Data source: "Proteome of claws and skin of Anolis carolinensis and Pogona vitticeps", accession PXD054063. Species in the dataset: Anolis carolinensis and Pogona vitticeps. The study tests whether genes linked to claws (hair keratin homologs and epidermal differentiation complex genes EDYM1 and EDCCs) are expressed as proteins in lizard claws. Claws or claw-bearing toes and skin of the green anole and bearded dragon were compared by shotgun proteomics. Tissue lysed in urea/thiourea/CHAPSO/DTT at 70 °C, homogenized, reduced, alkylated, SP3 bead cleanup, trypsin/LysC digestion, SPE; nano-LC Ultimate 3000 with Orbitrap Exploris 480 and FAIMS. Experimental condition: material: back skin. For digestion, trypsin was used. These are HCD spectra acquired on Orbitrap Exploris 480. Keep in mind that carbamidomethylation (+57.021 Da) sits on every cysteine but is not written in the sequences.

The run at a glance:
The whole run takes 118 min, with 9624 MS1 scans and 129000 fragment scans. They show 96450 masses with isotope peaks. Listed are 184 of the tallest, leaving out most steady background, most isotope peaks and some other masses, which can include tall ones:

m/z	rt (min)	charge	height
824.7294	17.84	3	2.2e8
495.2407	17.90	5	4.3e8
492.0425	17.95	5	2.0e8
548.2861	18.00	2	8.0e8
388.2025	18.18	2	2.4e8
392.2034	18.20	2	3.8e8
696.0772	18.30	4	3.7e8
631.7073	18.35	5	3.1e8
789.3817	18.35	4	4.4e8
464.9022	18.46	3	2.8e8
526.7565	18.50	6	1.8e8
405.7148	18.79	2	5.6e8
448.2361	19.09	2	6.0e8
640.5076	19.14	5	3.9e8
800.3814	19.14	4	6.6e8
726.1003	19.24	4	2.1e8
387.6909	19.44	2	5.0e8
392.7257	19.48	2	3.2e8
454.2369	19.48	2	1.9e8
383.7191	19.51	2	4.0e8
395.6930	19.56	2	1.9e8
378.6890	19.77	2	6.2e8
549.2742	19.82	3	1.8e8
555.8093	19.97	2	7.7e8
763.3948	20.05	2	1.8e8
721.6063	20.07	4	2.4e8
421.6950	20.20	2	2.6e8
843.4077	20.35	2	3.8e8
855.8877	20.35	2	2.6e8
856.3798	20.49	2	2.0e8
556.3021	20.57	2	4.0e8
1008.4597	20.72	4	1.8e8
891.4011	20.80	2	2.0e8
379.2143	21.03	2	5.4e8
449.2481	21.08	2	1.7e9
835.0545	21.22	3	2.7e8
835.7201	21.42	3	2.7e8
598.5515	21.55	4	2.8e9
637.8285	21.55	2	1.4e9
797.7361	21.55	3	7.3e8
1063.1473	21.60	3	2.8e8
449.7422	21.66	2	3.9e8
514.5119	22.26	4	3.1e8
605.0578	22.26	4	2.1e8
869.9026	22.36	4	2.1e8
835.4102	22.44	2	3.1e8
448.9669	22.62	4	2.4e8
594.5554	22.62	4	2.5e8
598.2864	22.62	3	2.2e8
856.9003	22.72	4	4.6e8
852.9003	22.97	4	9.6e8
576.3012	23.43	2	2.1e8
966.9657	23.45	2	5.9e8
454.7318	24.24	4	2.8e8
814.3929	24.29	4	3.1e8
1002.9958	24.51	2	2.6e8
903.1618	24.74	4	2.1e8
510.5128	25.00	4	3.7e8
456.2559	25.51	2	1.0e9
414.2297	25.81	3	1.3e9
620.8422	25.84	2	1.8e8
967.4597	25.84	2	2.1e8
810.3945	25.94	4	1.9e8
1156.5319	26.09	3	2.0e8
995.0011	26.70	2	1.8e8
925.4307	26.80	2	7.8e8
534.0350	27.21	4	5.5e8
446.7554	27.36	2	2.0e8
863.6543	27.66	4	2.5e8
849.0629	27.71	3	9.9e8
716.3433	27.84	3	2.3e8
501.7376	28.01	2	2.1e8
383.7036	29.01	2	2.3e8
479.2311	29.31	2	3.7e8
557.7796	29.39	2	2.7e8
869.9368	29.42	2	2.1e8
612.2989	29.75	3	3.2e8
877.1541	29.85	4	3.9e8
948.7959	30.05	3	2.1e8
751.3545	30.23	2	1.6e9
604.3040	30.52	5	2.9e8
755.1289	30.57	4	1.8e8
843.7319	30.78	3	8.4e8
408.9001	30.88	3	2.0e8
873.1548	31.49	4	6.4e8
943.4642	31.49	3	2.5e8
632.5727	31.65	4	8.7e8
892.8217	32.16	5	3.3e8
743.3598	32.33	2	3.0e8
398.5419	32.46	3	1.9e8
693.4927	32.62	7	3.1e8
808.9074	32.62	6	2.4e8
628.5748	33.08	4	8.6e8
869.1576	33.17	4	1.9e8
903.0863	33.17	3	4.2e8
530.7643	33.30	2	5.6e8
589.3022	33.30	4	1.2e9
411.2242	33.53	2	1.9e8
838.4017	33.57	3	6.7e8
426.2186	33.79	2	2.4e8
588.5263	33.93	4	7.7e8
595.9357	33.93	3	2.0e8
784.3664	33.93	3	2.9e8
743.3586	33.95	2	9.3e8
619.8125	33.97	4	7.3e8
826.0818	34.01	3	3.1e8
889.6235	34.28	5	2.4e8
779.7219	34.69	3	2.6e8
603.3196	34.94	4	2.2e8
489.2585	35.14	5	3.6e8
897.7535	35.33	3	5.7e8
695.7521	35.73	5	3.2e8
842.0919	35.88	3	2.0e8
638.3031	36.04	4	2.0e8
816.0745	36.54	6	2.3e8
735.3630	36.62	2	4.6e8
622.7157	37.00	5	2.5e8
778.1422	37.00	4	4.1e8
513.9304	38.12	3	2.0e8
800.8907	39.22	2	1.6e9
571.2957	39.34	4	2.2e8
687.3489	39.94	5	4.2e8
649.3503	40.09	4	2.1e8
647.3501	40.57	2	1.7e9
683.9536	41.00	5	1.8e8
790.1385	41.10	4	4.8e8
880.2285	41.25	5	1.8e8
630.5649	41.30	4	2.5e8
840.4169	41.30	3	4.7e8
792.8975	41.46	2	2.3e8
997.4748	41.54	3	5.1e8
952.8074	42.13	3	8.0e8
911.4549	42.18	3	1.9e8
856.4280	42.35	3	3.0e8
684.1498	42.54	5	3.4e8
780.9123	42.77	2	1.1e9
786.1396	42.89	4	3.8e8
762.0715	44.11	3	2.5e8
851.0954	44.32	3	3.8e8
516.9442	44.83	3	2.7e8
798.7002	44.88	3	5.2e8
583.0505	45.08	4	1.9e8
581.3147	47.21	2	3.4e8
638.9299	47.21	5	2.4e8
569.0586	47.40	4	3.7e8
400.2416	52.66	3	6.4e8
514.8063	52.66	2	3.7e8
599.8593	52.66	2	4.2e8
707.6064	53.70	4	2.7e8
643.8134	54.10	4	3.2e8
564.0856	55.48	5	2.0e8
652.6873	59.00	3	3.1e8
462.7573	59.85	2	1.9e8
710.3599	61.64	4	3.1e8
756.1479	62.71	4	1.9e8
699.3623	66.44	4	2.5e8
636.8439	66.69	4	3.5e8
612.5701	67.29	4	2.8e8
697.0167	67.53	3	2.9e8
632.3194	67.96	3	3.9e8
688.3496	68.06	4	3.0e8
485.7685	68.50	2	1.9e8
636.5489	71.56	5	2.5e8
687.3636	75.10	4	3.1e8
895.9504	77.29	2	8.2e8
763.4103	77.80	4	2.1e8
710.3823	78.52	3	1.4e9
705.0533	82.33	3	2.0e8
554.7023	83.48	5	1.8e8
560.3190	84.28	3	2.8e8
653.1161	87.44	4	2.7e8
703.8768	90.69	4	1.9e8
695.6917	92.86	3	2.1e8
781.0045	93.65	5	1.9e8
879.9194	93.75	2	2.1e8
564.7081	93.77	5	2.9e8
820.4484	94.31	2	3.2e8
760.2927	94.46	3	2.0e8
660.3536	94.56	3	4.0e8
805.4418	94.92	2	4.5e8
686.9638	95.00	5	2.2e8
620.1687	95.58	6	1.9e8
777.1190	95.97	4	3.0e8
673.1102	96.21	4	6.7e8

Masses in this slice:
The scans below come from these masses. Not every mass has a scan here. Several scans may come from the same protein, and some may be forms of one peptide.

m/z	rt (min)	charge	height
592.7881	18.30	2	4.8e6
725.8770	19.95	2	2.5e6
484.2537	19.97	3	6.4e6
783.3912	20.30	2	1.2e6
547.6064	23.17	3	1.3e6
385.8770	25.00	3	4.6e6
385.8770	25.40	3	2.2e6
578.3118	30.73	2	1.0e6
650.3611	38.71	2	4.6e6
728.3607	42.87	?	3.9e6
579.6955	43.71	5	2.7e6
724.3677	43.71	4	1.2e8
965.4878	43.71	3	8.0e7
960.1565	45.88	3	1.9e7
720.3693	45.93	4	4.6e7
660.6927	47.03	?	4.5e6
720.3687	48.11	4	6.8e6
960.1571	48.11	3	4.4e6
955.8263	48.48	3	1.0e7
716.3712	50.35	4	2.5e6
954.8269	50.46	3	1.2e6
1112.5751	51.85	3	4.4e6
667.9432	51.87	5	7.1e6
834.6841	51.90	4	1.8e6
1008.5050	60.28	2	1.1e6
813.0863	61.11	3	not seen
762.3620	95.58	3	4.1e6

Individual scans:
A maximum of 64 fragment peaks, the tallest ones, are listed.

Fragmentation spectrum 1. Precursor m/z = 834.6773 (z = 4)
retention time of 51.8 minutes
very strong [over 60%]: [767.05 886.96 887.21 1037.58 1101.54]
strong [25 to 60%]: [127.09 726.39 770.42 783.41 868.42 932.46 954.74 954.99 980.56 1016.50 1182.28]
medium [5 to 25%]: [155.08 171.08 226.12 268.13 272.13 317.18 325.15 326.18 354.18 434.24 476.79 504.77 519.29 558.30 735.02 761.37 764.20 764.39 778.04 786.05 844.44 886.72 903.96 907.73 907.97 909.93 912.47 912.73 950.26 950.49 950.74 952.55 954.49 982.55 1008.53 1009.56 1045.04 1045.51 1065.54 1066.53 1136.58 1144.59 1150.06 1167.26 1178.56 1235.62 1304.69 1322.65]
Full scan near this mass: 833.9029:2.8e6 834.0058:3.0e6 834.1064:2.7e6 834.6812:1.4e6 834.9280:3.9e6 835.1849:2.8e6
Proposed peptides: {"DGLRGLTGPIGPP(+15.99)GPAGAP(+15.99)GDKGEAGPQGPAGPTGAR": 0.35, "another sequence or form": 0.65}
Protein: Collagen alpha-1(I) chain isoform X1 (COL1A1, A0A6J0TM70), if the peptide is right
Fragment assignments:
1037.58	b11
767.05	y26^3
1101.54	y25^2
980.56	b10
1016.50	y23^2
868.42	y19^2
726.39	y8
127.09	int. GP-28
770.42	b8
783.41	y9
932.46	y21^2
155.08	int. GP
354.18	int. AGPQ
1150.06	y26^2
226.12	int. PQ
268.13	b3-18
786.05	y27^3
171.08	int. P(+15.99)G
1065.54	y12
1178.56	y27^2
434.24	b9^2
519.29	b11^2
558.30	y6
504.77	y11^2
325.15	int. GPP(+15.99)G
1322.65	y15
1136.58	y13
1304.69	b14
1008.53	y11

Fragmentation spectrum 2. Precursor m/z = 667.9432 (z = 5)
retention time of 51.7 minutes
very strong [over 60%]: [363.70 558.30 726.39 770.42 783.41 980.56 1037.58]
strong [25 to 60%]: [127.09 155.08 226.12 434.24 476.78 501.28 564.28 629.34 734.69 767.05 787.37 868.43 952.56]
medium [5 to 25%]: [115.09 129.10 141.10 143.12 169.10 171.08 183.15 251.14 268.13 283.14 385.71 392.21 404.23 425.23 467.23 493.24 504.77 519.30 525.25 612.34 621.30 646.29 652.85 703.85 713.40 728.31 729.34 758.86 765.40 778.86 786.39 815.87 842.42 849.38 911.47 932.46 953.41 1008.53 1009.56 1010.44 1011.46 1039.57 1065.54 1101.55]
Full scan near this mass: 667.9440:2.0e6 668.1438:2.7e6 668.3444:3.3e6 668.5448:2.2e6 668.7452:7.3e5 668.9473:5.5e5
Proposed peptides: {"DGLRGLTGPIGPP(+15.99)GPAGAP(+15.99)GDKGEAGPQGPAGPTGAR": 0.70, "another sequence or form": 0.30}
Protein: Collagen alpha-1(I) chain isoform X1 (COL1A1, A0A6J0TM70), if the peptide is right
Fragment assignments:
1037.58	b11
783.41	y9
726.39	y8
770.42	b8
558.30	y6
363.70	y8^2
980.56	b10
501.28	y5
767.05	y26^3
127.09	int. GP-28
629.34	y7
155.08	int. GP
868.43	y19^2
734.69	y25^3
952.56	a10
434.24	b9^2
392.21	y9^2
504.77	y11^2
519.30	b11^2
251.14	y5^2
268.13	b3-18
1101.55	y25^2
713.40	b7
493.24	int. PP(+15.99)GPAG
169.10	int. PA
467.23	int. P(+15.99)GPAGA
385.71	b8^2
652.85	b14^2
283.14	int. GPQ
1065.54	y12
765.40	b17^2
171.08	int. P(+15.99)G
612.34	b6
141.10	int. PA-28
932.46	y21^2
1008.53	y11
404.23	y4
911.47	y10
425.23	b9-18^2

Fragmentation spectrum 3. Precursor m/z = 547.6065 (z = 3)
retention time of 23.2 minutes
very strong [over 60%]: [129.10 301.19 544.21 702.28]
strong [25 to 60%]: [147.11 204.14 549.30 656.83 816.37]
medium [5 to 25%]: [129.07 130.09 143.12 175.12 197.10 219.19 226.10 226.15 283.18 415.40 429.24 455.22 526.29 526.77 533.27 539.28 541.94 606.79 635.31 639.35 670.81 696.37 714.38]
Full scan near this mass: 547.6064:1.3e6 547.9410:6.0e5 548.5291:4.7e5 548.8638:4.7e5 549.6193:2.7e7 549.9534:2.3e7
Proposed peptides: {"(+43.01)-GDRGDTGPKGLDGAPGK": 0.85, "another sequence or form": 0.15}
Protein: Collagen alpha-1(I) chain isoform X1 (COL1A1, A0A6J0TM70)
Fragment assignments:
301.19	y3
702.28	b7
129.10	y1-18
544.21	b5
204.14	y2
549.30	y12^2
147.11	y1
714.38	y8
130.09	y1-17
606.79	b12^2
639.35	y7-18
226.15	int. PK
429.24	y5
635.31	b13^2
696.37	y8-18
283.18	y3-18
541.94	parent-17^3
670.81	b14^2
129.07	int. GA

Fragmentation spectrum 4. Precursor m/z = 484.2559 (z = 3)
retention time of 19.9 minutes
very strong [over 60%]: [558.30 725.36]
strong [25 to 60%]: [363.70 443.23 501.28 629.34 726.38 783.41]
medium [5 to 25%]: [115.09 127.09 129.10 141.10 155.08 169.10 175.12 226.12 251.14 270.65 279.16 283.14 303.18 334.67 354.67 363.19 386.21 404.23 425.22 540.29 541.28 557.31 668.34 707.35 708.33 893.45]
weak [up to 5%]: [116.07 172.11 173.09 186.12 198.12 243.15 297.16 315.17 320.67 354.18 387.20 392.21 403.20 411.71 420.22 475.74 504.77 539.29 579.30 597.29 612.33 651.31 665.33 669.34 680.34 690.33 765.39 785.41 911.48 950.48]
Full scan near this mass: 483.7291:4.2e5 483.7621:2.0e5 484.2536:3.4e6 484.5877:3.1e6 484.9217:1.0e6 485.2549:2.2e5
Proposed peptides: {"KGEAGPQGPAGPTGAR": 0.99}
Protein: Collagen alpha-1(I) chain isoform X1 (COL1A1, A0A6J0TM70)
Fragment assignments:
558.30	y6
725.36	b8
501.28	y5
629.34	y7
443.23	b5
783.41	y9
363.70	y8^2
251.14	y5^2
226.12	int. PQ
363.19	b8^2
708.33	b8-17
404.23	y4
127.09	int. GP-28
155.08	int. GP
668.34	b7
270.65	b6^2
540.29	b6
334.67	b7^2
303.18	y3
175.12	y1
169.10	b2-17
283.14	int. GPQ
541.28	y6-17
425.22	b5-18
386.21	b4
354.67	b8-17^2
707.35	b8-18
893.45	b10
354.18	b8-18^2
403.20	b9-17^2
198.12	int. PQ-28
651.31	b7-17
411.71	b9^2
911.48	y10
387.20	y4-17
315.17	y7^2
950.48	b11
392.21	y9^2
186.12	b2
475.74	b11^2
504.77	y11^2
297.16	b3-18
765.39	y9-18

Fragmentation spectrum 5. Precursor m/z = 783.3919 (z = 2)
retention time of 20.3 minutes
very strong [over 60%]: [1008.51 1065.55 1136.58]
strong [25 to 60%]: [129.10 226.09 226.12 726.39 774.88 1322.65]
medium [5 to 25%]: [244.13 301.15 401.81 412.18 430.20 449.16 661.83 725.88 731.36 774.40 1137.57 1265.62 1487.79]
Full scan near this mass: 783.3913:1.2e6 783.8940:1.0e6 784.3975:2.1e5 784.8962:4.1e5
Proposed peptides: {"DKGEAGPQGPAGPTGAR": 0.90}
Protein: Collagen alpha-1(I) chain isoform X1 (COL1A1, A0A6J0TM70)
Fragment assignments:
1065.55	y12
1008.51	y11
1136.58	y13
726.39	y8
1322.65	y15
226.12	b2-18
774.88	parent-17^2
430.20	b4
1265.62	y14
725.88	y16^2
301.15	b3
661.83	y15^2
774.40	parent-18^2
244.13	b2
412.18	b4-18

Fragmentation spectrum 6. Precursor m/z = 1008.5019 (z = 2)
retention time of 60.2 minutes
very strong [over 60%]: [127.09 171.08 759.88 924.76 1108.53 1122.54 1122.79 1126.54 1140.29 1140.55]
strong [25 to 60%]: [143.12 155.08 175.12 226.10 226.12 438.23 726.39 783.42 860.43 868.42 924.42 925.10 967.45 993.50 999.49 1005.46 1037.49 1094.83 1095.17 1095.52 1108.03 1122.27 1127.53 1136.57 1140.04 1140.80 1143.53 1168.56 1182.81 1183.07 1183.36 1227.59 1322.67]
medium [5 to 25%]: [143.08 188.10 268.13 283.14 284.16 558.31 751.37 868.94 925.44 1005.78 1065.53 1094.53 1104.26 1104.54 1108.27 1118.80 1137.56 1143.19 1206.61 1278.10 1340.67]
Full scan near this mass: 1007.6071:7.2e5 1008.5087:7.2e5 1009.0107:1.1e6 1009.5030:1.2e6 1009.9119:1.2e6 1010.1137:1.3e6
Compared with scan 5, the neutral mass is about 450.22 Da heavier. Shared peaks include that scan's y8, y12, y13 and y15. Moved by the same mass: that scan's b3 to 751.37 (b9 here).
Proposed peptides: {"PAGAPGDKGEAGPQGPAGPTGAR": 0.90}
Protein: Collagen alpha-1(I) chain isoform X1 (COL1A1, A0A6J0TM70)
Fragment assignments:
783.42	y9
175.12	y1
726.39	y8
860.43	y19^2
1136.57	y13
226.12	b3
1322.67	y15
999.49	parent-18^2
751.37	b9
1065.53	y12
558.31	y6

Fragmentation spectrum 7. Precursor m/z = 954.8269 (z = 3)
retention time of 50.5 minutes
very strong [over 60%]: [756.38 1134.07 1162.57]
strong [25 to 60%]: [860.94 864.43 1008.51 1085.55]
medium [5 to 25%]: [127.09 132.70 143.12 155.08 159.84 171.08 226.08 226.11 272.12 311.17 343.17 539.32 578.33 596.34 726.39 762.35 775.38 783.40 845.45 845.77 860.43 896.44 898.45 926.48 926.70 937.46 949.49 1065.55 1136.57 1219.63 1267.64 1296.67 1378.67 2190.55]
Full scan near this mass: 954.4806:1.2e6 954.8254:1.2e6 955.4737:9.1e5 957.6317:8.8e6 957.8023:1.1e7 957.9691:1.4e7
Relative to scan 6, this peptide measures about 846.47 Da heavier. The peaks in common include scan 6's y8, y9, y12, y13 and y19^2.
Proposed peptides: {"GLTGPIGPPGPAGAPGDKGEAGPQGPAGPTGAR": 0.90}
Protein: Collagen alpha-1(I) chain isoform X1 (COL1A1, A0A6J0TM70)
Fragment assignments:
1162.57	y27^2
1134.07	y26^2
1085.55	y25^2
860.94	y19^2 M+1
864.43	y30^3
1008.51	y11
860.43	y19^2
1065.55	y12
783.40	y9
1267.64	y29^2
539.32	b6
127.09	int. GP-28
155.08	int. GP
726.39	y8
578.33	b7-18
1136.57	y13
143.12	a2
596.34	b7
311.17	b4-18

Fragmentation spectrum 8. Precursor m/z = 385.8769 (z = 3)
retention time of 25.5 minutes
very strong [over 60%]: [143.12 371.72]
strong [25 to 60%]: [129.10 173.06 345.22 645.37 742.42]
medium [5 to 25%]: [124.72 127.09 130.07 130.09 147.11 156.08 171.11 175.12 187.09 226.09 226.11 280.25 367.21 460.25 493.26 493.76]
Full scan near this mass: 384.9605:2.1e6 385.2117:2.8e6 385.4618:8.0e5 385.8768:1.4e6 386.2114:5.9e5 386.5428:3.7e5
Proposed peptides: {"GLDGAPGKDGLR": 0.99}
Protein: Collagen alpha-1(I) chain isoform X1 (COL1A1, A0A6J0TM70)
Fragment assignments:
143.12	a2
371.72	y7^2
173.06	int. DG
742.42	y7
645.37	y6
345.22	y3
460.25	y4
171.11	b2
493.76	y10^2 M+1
175.12	y1
493.26	y10^2

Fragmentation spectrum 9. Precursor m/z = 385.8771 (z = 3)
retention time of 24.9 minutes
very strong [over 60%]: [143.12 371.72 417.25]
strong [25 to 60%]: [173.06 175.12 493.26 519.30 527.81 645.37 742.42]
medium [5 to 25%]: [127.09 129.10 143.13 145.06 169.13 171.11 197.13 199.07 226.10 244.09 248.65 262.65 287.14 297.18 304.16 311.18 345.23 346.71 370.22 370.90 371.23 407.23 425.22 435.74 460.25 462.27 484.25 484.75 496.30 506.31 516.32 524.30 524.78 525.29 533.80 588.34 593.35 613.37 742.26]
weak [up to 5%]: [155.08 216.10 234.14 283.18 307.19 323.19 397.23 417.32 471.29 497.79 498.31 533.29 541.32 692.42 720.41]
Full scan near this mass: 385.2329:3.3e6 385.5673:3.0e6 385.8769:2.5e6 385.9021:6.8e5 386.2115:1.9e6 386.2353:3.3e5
The same precursor as scan 8. Recurring here: that scan's b2, y1, y3, y4, y6, y7, y7^2 and y10^2.
Proposed peptides: {"GLDGAPGKDGLR": 0.99}
Protein: Collagen alpha-1(I) chain isoform X1 (COL1A1, A0A6J0TM70)
Fragment assignments:
143.12	a2
371.72	y7^2
742.42	y7
175.12	y1
493.26	y10^2
173.06	int. DG
645.37	y6
127.09	int. PG-28
345.23	y3
460.25	y4
171.11	b2
435.74	y9^2
588.34	y5
407.23	y8^2
244.09	int. DGA
145.06	int. DG-28
484.75	y10-17^2
484.25	y10-18^2
283.18	int. PGK
155.08	int. PG
323.19	y6^2

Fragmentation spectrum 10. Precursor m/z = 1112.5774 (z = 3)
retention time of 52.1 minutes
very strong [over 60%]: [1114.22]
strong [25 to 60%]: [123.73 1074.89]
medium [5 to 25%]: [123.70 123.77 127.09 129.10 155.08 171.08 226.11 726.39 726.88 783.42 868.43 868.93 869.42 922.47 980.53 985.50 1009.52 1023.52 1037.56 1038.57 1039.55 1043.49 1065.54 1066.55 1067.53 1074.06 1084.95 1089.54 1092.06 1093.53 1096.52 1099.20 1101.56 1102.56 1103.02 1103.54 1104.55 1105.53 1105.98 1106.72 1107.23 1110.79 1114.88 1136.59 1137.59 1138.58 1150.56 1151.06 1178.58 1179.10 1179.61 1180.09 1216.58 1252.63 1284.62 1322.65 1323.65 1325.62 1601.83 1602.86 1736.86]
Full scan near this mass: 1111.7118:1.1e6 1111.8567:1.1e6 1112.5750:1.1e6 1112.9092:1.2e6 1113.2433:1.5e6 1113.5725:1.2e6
Proposed peptides: {"DGLRGLTGPIGPP(+15.99)GPAGAP(+15.99)GDKGEAGPQGPAGPTGAR": 0.20, "DGLRGLTGPIGP(+15.99)PGPAGAP(+15.99)GDKGEAGPQGPAGPTGAR": 0.10, "another sequence or form": 0.70}
Protein: Collagen alpha-1(I) chain isoform X1 (COL1A1, A0A6J0TM70), if the peptide is right
Fragment assignments (best match):
869.42	y19^2 M+2
726.39	y8
868.93	y19^2 M+1
1092.06	b24-17^2
1323.65	y15 M+1
1178.58	y27^2
868.43	y19^2
1038.57	b11 M+1
1101.56	y25^2
1137.59	y13 M+1
1037.56	b11
1322.65	y15
1601.83	y36-18^2
1065.54	y12
783.42	y9
1136.59	y13

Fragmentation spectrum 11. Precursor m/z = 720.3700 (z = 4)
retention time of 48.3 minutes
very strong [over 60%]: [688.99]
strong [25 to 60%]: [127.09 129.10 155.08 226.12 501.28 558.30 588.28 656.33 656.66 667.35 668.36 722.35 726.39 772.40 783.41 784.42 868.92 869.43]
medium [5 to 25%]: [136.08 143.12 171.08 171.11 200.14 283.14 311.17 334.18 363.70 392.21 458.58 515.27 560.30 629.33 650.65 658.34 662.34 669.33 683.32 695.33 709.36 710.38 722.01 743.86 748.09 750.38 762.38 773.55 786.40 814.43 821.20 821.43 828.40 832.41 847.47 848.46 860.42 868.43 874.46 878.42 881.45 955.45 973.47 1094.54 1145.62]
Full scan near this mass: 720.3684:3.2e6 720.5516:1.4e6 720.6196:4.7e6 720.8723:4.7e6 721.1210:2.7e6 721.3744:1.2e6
Proposed peptides: {"GLTGPIGPPGPAGAP(+15.99)GDKGEAGPQGPAGPTGAR": 0.20, "GLTGPIGPP(+15.99)GPAGAPGDKGEAGPQGPAGPTGAR": 0.10, "another sequence or form": 0.70}
Protein: Collagen alpha-1(I) chain isoform X1 (COL1A1, A0A6J0TM70), if the peptide is right
Fragment assignments (best match):
726.39	y8
558.30	y6
783.41	y9
501.28	y5
226.12	int. GPA
143.12	a2
363.70	y8^2
629.33	y7
868.43	y19^2
392.21	y9^2
847.47	b10
709.36	y8-17
283.14	int. GPQ
311.17	b4-18
171.11	b2

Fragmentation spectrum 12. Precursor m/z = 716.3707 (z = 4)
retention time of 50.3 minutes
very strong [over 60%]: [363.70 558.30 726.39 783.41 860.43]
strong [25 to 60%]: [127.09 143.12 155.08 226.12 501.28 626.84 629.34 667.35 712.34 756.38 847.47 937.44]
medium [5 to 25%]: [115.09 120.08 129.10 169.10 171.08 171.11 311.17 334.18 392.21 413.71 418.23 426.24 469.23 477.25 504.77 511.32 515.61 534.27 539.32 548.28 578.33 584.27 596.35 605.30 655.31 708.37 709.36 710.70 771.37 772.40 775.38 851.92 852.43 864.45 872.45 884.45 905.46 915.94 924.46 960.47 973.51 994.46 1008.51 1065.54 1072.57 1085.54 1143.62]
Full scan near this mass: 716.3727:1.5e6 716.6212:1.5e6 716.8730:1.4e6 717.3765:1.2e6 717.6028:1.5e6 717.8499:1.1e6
The same neutral mass as scan 7, at another charge and at about the same time. Shared peaks include that scan's b6, b7, y8, y9, y12, y19^2, y25^2 and y30^3.
Proposed peptides: {"GLTGPIGPPGPAGAPGDKGEAGPQGPAGPTGAR": 0.99}
Protein: Collagen alpha-1(I) chain isoform X1 (COL1A1, A0A6J0TM70)
Fragment assignments:
783.41	y9
726.39	y8
860.43	y19^2
558.30	y6
363.70	y8^2
143.12	a2
501.28	y5
127.09	int. GP-28
155.08	int. GP
756.38	y26^3
629.34	y7
847.47	b10
1143.62	b14
539.32	b6
392.21	y9^2
171.11	b2
1085.54	y25^2
924.46	y21^2
775.38	y27^3
1072.57	b13
1065.54	y12
477.25	int. PPGPAG
504.77	y11^2
578.33	b7-18
311.17	b4-18
851.92	y19-17^2
596.35	b7
584.27	int. PGDKGE
169.10	int. PA
915.94	y21-17^2
709.36	y8-17
864.45	y30^3
426.24	b5
511.32	a6

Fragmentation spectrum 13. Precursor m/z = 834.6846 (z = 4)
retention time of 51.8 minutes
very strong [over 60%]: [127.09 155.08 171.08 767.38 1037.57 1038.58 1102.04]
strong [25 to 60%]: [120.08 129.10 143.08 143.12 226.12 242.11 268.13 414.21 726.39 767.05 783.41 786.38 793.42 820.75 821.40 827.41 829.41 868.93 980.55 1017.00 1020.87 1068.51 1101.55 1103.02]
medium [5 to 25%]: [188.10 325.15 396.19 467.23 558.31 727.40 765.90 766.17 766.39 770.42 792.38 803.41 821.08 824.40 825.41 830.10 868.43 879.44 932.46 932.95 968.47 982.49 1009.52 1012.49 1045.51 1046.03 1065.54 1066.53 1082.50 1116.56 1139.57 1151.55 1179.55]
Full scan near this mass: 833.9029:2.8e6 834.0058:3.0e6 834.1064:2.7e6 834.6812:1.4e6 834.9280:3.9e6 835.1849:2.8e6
Proposed peptides: {"DGLRGLTGPIGPP(+15.99)GPAGAP(+15.99)GDKGEAGPQGPAGPTGAR": 0.35, "another sequence or form": 0.65}
Protein: Collagen alpha-1(I) chain isoform X1 (COL1A1, A0A6J0TM70), if the peptide is right
Fragment assignments:
1102.04	y25^2 M+1
1038.58	b11 M+1
1037.57	b11
268.13	b3-18
226.12	int. GPA
726.39	y8
242.11	int. GAP(+15.99)
783.41	y9
980.55	b10
1101.55	y25^2
767.05	y26^3
1066.53	y12 M+1
770.42	b8
868.43	y19^2
1065.54	y12
766.39	y9-17
467.23	int. P(+15.99)GPAGA
396.19	int. P(+15.99)GPAG
803.41	y18-17^2
558.31	y6
932.46	y21^2

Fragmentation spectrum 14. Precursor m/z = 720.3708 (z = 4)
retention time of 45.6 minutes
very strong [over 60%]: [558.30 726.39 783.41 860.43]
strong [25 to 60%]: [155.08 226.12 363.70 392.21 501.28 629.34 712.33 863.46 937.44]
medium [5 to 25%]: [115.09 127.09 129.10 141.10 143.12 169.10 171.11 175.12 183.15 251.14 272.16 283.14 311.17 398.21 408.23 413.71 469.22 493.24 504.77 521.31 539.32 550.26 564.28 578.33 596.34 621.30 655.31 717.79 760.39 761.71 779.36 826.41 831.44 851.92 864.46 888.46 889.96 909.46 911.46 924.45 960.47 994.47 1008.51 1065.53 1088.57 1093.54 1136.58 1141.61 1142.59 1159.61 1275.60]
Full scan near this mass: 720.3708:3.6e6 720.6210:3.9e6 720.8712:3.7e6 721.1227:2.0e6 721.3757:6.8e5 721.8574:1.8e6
Relative to scan 7, the neutral mass is about 16.00 Da heavier. Recurring here: that scan's b6, b7, y8, y9, y13 and y19^2. Shifted by that mass, divided by the ion's charge: scan 7's y25^2 to 1093.54.
Proposed peptides: {"GLTGPIGPP(+15.99)GPAGAPGDKGEAGPQGPAGPTGAR": 0.70, "another sequence or form": 0.30}
Protein: Collagen alpha-1(I) chain isoform X1 (COL1A1, A0A6J0TM70), if the peptide is right
Fragment assignments:
726.39	y8
783.41	y9
558.30	y6
860.43	y19^2
363.70	y8^2
501.28	y5
629.34	y7
226.12	int. PQ
392.21	y9^2
863.46	b10
155.08	int. GP
1159.61	b14
127.09	int. GP-28
761.71	y26^3
1088.57	b13
539.32	b6
143.12	a2
596.34	b7
504.77	y11^2
1093.54	y25^2
283.14	int. GPQ
521.31	b6-18
851.92	y19-17^2
493.24	int. PP(+15.99)GPAG
924.45	y21^2
169.10	int. PA
171.11	b2
311.17	b4-18
141.10	int. PA-28
578.33	b7-18
251.14	y5^2
911.46	y10
1141.61	b14-18
408.23	b5-18
398.21	int. PGDK
175.12	y1
1136.58	y13
272.16	b3

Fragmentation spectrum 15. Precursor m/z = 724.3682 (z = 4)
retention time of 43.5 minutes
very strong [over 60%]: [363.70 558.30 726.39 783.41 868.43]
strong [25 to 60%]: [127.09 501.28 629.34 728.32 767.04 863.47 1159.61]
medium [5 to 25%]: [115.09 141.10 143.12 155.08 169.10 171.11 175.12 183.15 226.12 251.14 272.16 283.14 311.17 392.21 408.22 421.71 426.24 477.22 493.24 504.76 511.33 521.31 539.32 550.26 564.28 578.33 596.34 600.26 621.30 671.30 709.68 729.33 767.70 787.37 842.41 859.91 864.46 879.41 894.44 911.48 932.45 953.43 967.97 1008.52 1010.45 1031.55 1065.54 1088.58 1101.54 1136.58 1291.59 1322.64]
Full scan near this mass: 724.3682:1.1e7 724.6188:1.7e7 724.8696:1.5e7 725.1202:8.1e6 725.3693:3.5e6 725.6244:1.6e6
Relative to scan 7, this peptide measures about 31.98 Da heavier. Shared peaks include scan 7's b6, b7, y8, y9, y11, y12 and y13. Shifted by that mass, divided by the ion's charge: scan 7's y25^2 to 1101.54.
Proposed peptides: {"GLTGPIGPP(+15.99)GPAGAP(+15.99)GDKGEAGPQGPAGPTGAR": 0.70, "another sequence or form": 0.30}
Protein: Collagen alpha-1(I) chain isoform X1 (COL1A1, A0A6J0TM70), if the peptide is right
Fragment assignments:
726.39	y8
783.41	y9
558.30	y6
868.43	y19^2
363.70	y8^2
501.28	y5
629.34	y7
1159.61	b14
767.04	y26^3
127.09	int. GP-28
863.47	b10
155.08	int. GP
226.12	int. PQ
392.21	y9^2
1088.58	b13
521.31	b6-18
1101.54	y25^2
539.32	b6
504.76	y11^2
932.45	y21^2
596.34	b7
859.91	y19-17^2
143.12	a2
283.14	int. GPQ
171.11	b2
911.48	y10
493.24	int. PP(+15.99)GPAG
1065.54	y12
311.17	b4-18
578.33	b7-18
169.10	int. PA
141.10	int. PA-28
967.97	y22^2
408.22	b5-18
511.33	a6
894.44	y10-17
272.16	b3
600.26	int. P(+15.99)GDKGE
1008.52	y11
1136.58	y13
426.24	b5
175.12	y1
251.14	y5^2
1322.64	y15
1031.55	b12

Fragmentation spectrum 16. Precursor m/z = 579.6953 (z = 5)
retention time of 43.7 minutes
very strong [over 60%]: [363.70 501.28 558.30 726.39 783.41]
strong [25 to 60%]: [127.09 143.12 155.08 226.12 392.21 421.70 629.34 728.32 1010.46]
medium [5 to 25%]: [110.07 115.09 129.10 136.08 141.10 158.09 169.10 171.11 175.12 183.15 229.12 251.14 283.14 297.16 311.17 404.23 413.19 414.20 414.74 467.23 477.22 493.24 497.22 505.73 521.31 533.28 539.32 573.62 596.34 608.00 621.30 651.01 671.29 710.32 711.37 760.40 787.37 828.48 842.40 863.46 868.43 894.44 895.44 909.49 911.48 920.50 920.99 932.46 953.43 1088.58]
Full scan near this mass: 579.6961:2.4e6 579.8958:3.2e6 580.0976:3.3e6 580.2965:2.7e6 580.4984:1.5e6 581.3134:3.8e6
Compared with scan 7, this peptide measures about 31.98 Da heavier. Recurring here: scan 7's b6, b7, y8 and y9.
Proposed peptides: {"GLTGPIGPP(+15.99)GPAGAP(+15.99)GDKGEAGPQGPAGPTGAR": 0.65, "another sequence or form": 0.35}
Protein: Collagen alpha-1(I) chain isoform X1 (COL1A1, A0A6J0TM70), if the peptide is right
Fragment assignments:
558.30	y6
783.41	y9
726.39	y8
363.70	y8^2
501.28	y5
629.34	y7
143.12	a2
226.12	int. PQ
127.09	int. GP-28
155.08	int. GP
392.21	y9^2
171.11	b2
863.46	b10
251.14	y5^2
868.43	y19^2
283.14	int. GPQ
404.23	y4
911.48	y10
169.10	int. PA
1088.58	b13
596.34	b7
175.12	y1
141.10	int. PA-28
521.31	b6-18
414.20	int. P(+15.99)GDK
311.17	b4-18
158.09	y1-17
539.32	b6
533.28	y12^2
467.23	int. P(+15.99)GPAGA
493.24	int. PP(+15.99)GPAG
895.44	y20-17^2
894.44	y10-17
297.16	int. PAGA
932.46	y21^2

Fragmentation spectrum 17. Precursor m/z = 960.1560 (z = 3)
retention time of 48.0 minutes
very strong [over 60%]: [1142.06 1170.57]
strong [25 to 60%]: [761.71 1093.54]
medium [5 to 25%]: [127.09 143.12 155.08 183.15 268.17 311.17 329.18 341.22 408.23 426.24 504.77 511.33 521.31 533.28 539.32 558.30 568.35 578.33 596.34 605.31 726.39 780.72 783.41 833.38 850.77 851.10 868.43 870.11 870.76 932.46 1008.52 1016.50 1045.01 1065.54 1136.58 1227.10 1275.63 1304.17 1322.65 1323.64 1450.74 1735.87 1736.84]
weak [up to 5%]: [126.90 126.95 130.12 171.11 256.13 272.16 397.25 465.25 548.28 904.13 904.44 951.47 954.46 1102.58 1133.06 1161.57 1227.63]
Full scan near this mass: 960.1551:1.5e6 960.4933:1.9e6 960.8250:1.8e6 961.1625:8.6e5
Compared with scan 7, this peptide measures about 15.99 Da heavier. Shared peaks include that scan's b6, b7, y8, y9, y11, y12 and y13. Shifted by that mass, divided by the ion's charge: that scan's y19^2 to 868.43, y25^2 to 1093.54, y26^2 to 1142.06, y27^2 to 1170.57, y29^2 to 1275.63.
Proposed peptides: {"GLTGPIGPPGPAGAP(+15.99)GDKGEAGPQGPAGPTGAR": 0.70, "another sequence or form": 0.30}
Protein: Collagen alpha-1(I) chain isoform X1 (COL1A1, A0A6J0TM70), if the peptide is right
Fragment assignments:
1142.06	y26^2
1170.57	y27^2
1093.54	y25^2
868.43	y19^2
726.39	y8
783.41	y9
1065.54	y12
1275.63	y29^2
1008.52	y11
596.34	b7
1045.01	y24^2
408.23	b5-18
1016.50	y23^2
127.09	int. GP-28
1136.58	y13
1322.65	y15
143.12	a2
578.33	b7-18
932.46	y21^2
311.17	b4-18
511.33	a6
539.32	b6
521.31	b6-18
568.35	a7
504.77	y11^2
268.17	int. GPI
155.08	int. GP
1450.74	y16
426.24	b5
533.28	y12^2
1227.10	y28^2
329.18	b4
1304.17	y30^2
558.30	y6
954.46	parent-17^3
171.11	b2
1133.06	y26-18^2
1161.57	y27-18^2
272.16	b3
256.13	int. TGP

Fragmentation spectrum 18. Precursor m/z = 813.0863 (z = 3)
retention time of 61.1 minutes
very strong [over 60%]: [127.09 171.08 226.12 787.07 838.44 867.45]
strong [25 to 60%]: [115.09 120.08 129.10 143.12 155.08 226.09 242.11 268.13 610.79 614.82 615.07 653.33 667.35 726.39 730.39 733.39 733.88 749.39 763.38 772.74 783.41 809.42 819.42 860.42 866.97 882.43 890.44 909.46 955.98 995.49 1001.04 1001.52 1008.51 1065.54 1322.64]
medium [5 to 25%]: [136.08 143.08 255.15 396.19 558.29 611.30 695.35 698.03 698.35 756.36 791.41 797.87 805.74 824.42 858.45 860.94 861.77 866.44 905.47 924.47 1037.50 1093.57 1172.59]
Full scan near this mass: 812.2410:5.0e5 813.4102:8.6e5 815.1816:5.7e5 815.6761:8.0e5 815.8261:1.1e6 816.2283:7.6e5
Compared with scan 6, the neutral mass is about 421.25 Da heavier. Recurring here: scan 6's y6, y8, y9, y12, y15 and y19^2. Moved by the same mass: scan 6's b9 to 1172.59 (b14 here).
Proposed peptides: {"IGPPGPAGAPGDKGEAGPQGPAGPTGAR": 0.90}
Protein: Collagen alpha-1(I) chain isoform X1 (COL1A1, A0A6J0TM70)
Fragment assignments:
143.12	a2
783.41	y9
726.39	y8
1322.64	y15
860.42	y19^2
1065.54	y12
1008.51	y11
1172.59	b14
558.29	y6
924.47	y21^2

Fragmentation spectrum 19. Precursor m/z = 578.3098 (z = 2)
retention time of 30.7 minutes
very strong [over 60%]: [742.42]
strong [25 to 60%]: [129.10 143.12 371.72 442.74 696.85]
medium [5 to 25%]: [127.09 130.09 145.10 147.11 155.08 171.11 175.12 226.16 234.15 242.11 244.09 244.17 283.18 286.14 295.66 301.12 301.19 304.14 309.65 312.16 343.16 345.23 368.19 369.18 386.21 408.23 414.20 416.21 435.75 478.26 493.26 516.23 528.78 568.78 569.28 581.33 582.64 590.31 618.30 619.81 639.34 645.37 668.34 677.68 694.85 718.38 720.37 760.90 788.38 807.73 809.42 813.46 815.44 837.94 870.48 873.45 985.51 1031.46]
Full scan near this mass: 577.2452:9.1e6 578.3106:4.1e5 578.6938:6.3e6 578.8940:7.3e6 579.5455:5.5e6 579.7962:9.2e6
The same neutral mass as scan 8, at another charge, but 5 min later. The peaks in common include that scan's b2, y1, y3, y6, y7, y7^2 and y10^2.
Proposed peptides: {"GLDGAPGKDGLR": 0.99}
Protein: Collagen alpha-1(I) chain isoform X1 (COL1A1, A0A6J0TM70)
Fragment assignments:
742.42	y7
371.72	y7^2
143.12	a2
985.51	y10
345.23	y3
870.48	y9
386.21	a5
171.11	b2
493.26	y10^2
435.75	y9^2
286.14	b3
645.37	y6
175.12	y1
283.18	int. PGK
343.16	b4
813.46	y8
414.20	b5
244.09	int. DGA

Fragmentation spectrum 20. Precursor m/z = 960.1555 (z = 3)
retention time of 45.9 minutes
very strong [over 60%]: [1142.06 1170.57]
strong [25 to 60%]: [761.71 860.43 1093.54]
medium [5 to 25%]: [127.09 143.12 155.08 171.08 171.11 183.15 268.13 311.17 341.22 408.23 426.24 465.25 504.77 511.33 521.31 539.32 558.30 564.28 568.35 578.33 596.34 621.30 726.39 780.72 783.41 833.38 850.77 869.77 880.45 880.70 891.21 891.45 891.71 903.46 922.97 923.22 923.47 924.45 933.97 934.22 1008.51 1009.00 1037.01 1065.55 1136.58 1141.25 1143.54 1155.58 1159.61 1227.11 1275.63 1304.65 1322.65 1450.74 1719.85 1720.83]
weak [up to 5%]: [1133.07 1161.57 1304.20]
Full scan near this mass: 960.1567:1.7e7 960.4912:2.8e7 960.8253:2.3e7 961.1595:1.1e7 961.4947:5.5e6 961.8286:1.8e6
Compared with scan 7, the neutral mass is about 15.99 Da heavier. Recurring here: scan 7's b6, b7, y8, y9, y12, y13 and y19^2. Shifted by that mass, divided by the ion's charge: scan 7's y25^2 to 1093.54, y26^2 to 1142.06, y27^2 to 1170.57, y29^2 to 1275.63, y30^3 to 869.77.
Proposed peptides: {"GLTGPIGPP(+15.99)GPAGAPGDKGEAGPQGPAGPTGAR": 0.90}
Protein: Collagen alpha-1(I) chain isoform X1 (COL1A1, A0A6J0TM70)
Fragment assignments:
1142.06	y26^2
1170.57	y27^2
1093.54	y25^2
860.43	y19^2
1275.63	y29^2
1065.55	y12
783.41	y9
1037.01	y24^2
726.39	y8
127.09	int. GP-28
155.08	int. GP
869.77	y30^3
171.08	int. P(+15.99)G
1136.58	y13
1719.85	y19
143.12	a2
596.34	b7
1322.65	y15
1450.74	y16
1304.65	y15-18
578.33	b7-18
408.23	b5-18
924.45	y21^2
426.24	b5
311.17	b4-18
511.33	a6
521.31	b6-18
539.32	b6
568.35	a7
268.13	int. GPP(+15.99)
903.46	y31^3
504.77	y11^2
1159.61	b14
1227.11	y28^2
171.11	b2
558.30	y6
1161.57	y27-18^2
1133.07	y26-18^2

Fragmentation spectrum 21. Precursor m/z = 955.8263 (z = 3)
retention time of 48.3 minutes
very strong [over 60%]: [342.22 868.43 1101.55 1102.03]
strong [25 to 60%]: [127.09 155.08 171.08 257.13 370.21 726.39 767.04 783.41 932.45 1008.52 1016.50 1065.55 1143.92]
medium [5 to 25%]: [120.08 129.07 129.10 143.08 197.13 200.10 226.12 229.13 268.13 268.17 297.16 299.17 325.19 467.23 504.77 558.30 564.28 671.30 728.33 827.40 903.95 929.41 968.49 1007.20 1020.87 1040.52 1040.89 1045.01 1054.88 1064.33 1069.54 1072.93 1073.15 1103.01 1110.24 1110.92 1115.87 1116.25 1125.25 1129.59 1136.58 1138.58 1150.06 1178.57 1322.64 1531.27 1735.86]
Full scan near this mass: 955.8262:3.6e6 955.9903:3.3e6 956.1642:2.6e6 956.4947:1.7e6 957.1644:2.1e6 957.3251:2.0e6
Proposed peptides: {"GLTGPIGPPGPAGAPGDKGEAGPQGPAGPTGAR with an M+3 precursor": 0.60, "another sequence or form": 0.40}
Protein: Collagen alpha-1(I) chain isoform X1 (COL1A1, A0A6J0TM70), if the peptide is right
Fragment assignments:
783.41	y9
726.39	y8
1065.55	y12
1008.52	y11
1136.58	y13
558.30	y6
1322.64	y15
1040.52	b24^2
504.77	y11^2
229.13	y2-17

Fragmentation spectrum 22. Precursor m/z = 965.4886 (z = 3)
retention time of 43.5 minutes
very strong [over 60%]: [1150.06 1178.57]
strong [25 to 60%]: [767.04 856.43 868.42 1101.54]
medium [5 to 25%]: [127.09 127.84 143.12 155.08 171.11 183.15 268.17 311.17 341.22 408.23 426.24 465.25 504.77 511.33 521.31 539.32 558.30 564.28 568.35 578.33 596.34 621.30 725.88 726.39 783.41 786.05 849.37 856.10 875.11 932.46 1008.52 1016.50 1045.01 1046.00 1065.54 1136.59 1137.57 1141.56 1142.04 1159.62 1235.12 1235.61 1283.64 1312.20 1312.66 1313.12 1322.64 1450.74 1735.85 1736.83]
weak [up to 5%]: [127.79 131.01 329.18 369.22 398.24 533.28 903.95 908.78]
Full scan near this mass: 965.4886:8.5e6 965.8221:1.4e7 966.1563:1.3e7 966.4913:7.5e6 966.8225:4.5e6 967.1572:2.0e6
Compared with scan 20, the neutral mass is about 16.00 Da heavier. The peaks in common include that scan's y6, y8, y9, y11^2, y12, y13, y15 and y16. Shifted by that mass, divided by the ion's charge: that scan's y19 to 1735.85, y19^2 to 868.42, y21^2 to 932.46, y24^2 to 1045.01, y25^2 to 1101.54.
Proposed peptides: {"GLTGPIGPP(+15.99)GPAGAP(+15.99)GDKGEAGPQGPAGPTGAR": 0.75, "another sequence or form": 0.25}
Protein: Collagen alpha-1(I) chain isoform X1 (COL1A1, A0A6J0TM70), if the peptide is right
Fragment assignments:
1150.06	y26^2
1178.57	y27^2
1101.54	y25^2
868.42	y19^2
726.39	y8
783.41	y9
1065.54	y12
875.11	y30^3
1016.50	y23^2
1045.01	y24^2
578.33	b7-18
596.34	b7
1008.52	y11
1283.64	y29^2
408.23	b5-18
143.12	a2
1136.59	y13
511.33	a6
1141.56	y26-17^2
568.35	a7
426.24	b5
521.31	b6-18
311.17	b4-18
1735.85	y19
1450.74	y16
127.09	int. GP-28
932.46	y21^2
1322.64	y15
539.32	b6
155.08	int. GP
504.77	y11^2
1159.62	b14
558.30	y6
171.11	b2
268.17	int. GPI
1235.12	y28^2
725.88	y16^2
908.78	y31^3
329.18	b4
398.24	a5
903.95	y20^2
533.28	y12^2
369.22	int. LTGP

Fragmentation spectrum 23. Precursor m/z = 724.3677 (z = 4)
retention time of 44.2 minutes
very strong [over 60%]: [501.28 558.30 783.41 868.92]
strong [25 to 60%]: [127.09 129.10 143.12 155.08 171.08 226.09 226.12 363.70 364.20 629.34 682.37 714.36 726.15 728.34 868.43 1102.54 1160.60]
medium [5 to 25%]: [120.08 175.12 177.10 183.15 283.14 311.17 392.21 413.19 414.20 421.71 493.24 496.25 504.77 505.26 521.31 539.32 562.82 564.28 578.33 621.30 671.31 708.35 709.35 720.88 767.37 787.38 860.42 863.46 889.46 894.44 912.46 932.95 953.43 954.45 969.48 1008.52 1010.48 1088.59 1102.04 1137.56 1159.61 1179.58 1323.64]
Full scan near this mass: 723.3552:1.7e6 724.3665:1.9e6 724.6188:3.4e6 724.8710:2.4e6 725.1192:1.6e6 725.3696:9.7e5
Proposed peptides: {"GLTGPIGPP(+15.99)GPAGAP(+15.99)GDKGEAGPQGPAGPTGAR": 0.35, "another sequence or form": 0.65}
Protein: Collagen alpha-1(I) chain isoform X1 (COL1A1, A0A6J0TM70), if the peptide is right
Fragment assignments:
783.41	y9
558.30	y6
501.28	y5
363.70	y8^2
629.34	y7
868.43	y19^2
143.12	a2
226.12	int. GPA
863.46	b10
392.21	y9^2
175.12	y1
493.24	int. PP(+15.99)GPAG
1088.59	b13
894.44	y10-17
414.20	int. P(+15.99)GDK
504.77	y11^2
539.32	b6
496.25	y11-17^2
521.31	b6-18
1159.61	b14
283.14	int. GPQ
578.33	b7-18
1008.52	y11
311.17	b4-18

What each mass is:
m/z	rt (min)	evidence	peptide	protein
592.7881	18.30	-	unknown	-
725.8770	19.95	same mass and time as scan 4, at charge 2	KGEAGPQGPAGPTGAR	COL1A1
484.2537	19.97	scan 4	KGEAGPQGPAGPTGAR	COL1A1
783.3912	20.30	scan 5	DKGEAGPQGPAGPTGAR	COL1A1
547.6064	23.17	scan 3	(+43.01)-GDRGDTGPKGLDGAPGK	COL1A1
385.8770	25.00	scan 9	GLDGAPGKDGLR	COL1A1
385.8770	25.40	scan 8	GLDGAPGKDGLR	COL1A1
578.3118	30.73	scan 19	GLDGAPGKDGLR	COL1A1
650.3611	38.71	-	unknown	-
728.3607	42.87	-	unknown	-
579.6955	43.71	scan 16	GLTGPIGPP(+15.99)GPAGAP(+15.99)GDKGEAGPQGPAGPTGAR (uncertain)	COL1A1, if the peptide is right
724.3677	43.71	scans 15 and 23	GLTGPIGPP(+15.99)GPAGAP(+15.99)GDKGEAGPQGPAGPTGAR (uncertain)	COL1A1, if the peptide is right
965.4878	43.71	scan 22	GLTGPIGPP(+15.99)GPAGAP(+15.99)GDKGEAGPQGPAGPTGAR (uncertain)	COL1A1, if the peptide is right
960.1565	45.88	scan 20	GLTGPIGPP(+15.99)GPAGAPGDKGEAGPQGPAGPTGAR	COL1A1
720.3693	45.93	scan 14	GLTGPIGPP(+15.99)GPAGAPGDKGEAGPQGPAGPTGAR (uncertain)	COL1A1, if the peptide is right
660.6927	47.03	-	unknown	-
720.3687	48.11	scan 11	GLTGPIGPPGPAGAP(+15.99)GDKGEAGPQGPAGPTGAR (only a guess)	COL1A1, if the peptide is right
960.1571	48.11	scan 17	GLTGPIGPPGPAGAP(+15.99)GDKGEAGPQGPAGPTGAR (uncertain)	COL1A1, if the peptide is right
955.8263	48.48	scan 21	GLTGPIGPPGPAGAPGDKGEAGPQGPAGPTGAR with an M+3 precursor (uncertain)	COL1A1, if the peptide is right
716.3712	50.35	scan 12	GLTGPIGPPGPAGAPGDKGEAGPQGPAGPTGAR	COL1A1
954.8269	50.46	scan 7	GLTGPIGPPGPAGAPGDKGEAGPQGPAGPTGAR	COL1A1
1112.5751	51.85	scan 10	DGLRGLTGPIGPP(+15.99)GPAGAP(+15.99)GDKGEAGPQGPAGPTGAR (only a guess)	COL1A1, if the peptide is right
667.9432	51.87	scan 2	DGLRGLTGPIGPP(+15.99)GPAGAP(+15.99)GDKGEAGPQGPAGPTGAR (uncertain)	COL1A1, if the peptide is right
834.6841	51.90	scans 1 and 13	DGLRGLTGPIGPP(+15.99)GPAGAP(+15.99)GDKGEAGPQGPAGPTGAR (only a guess)	COL1A1, if the peptide is right
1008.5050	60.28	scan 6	PAGAPGDKGEAGPQGPAGPTGAR	COL1A1
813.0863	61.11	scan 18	IGPPGPAGAPGDKGEAGPQGPAGPTGAR	COL1A1
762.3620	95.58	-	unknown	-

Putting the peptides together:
- Scans 3, 4, 5, 6, 7, 8, 9, 12, 18, 19 and 20: 7 peptides of Collagen alpha-1(I) chain isoform X1 (COL1A1, A0A6J0TM70). These scans cover residues 733-786 of its 1453 residues. Scans 1, 2, 10, 11, 13, 14, 15, 16, 17, 21, 22 and 23 may belong here too.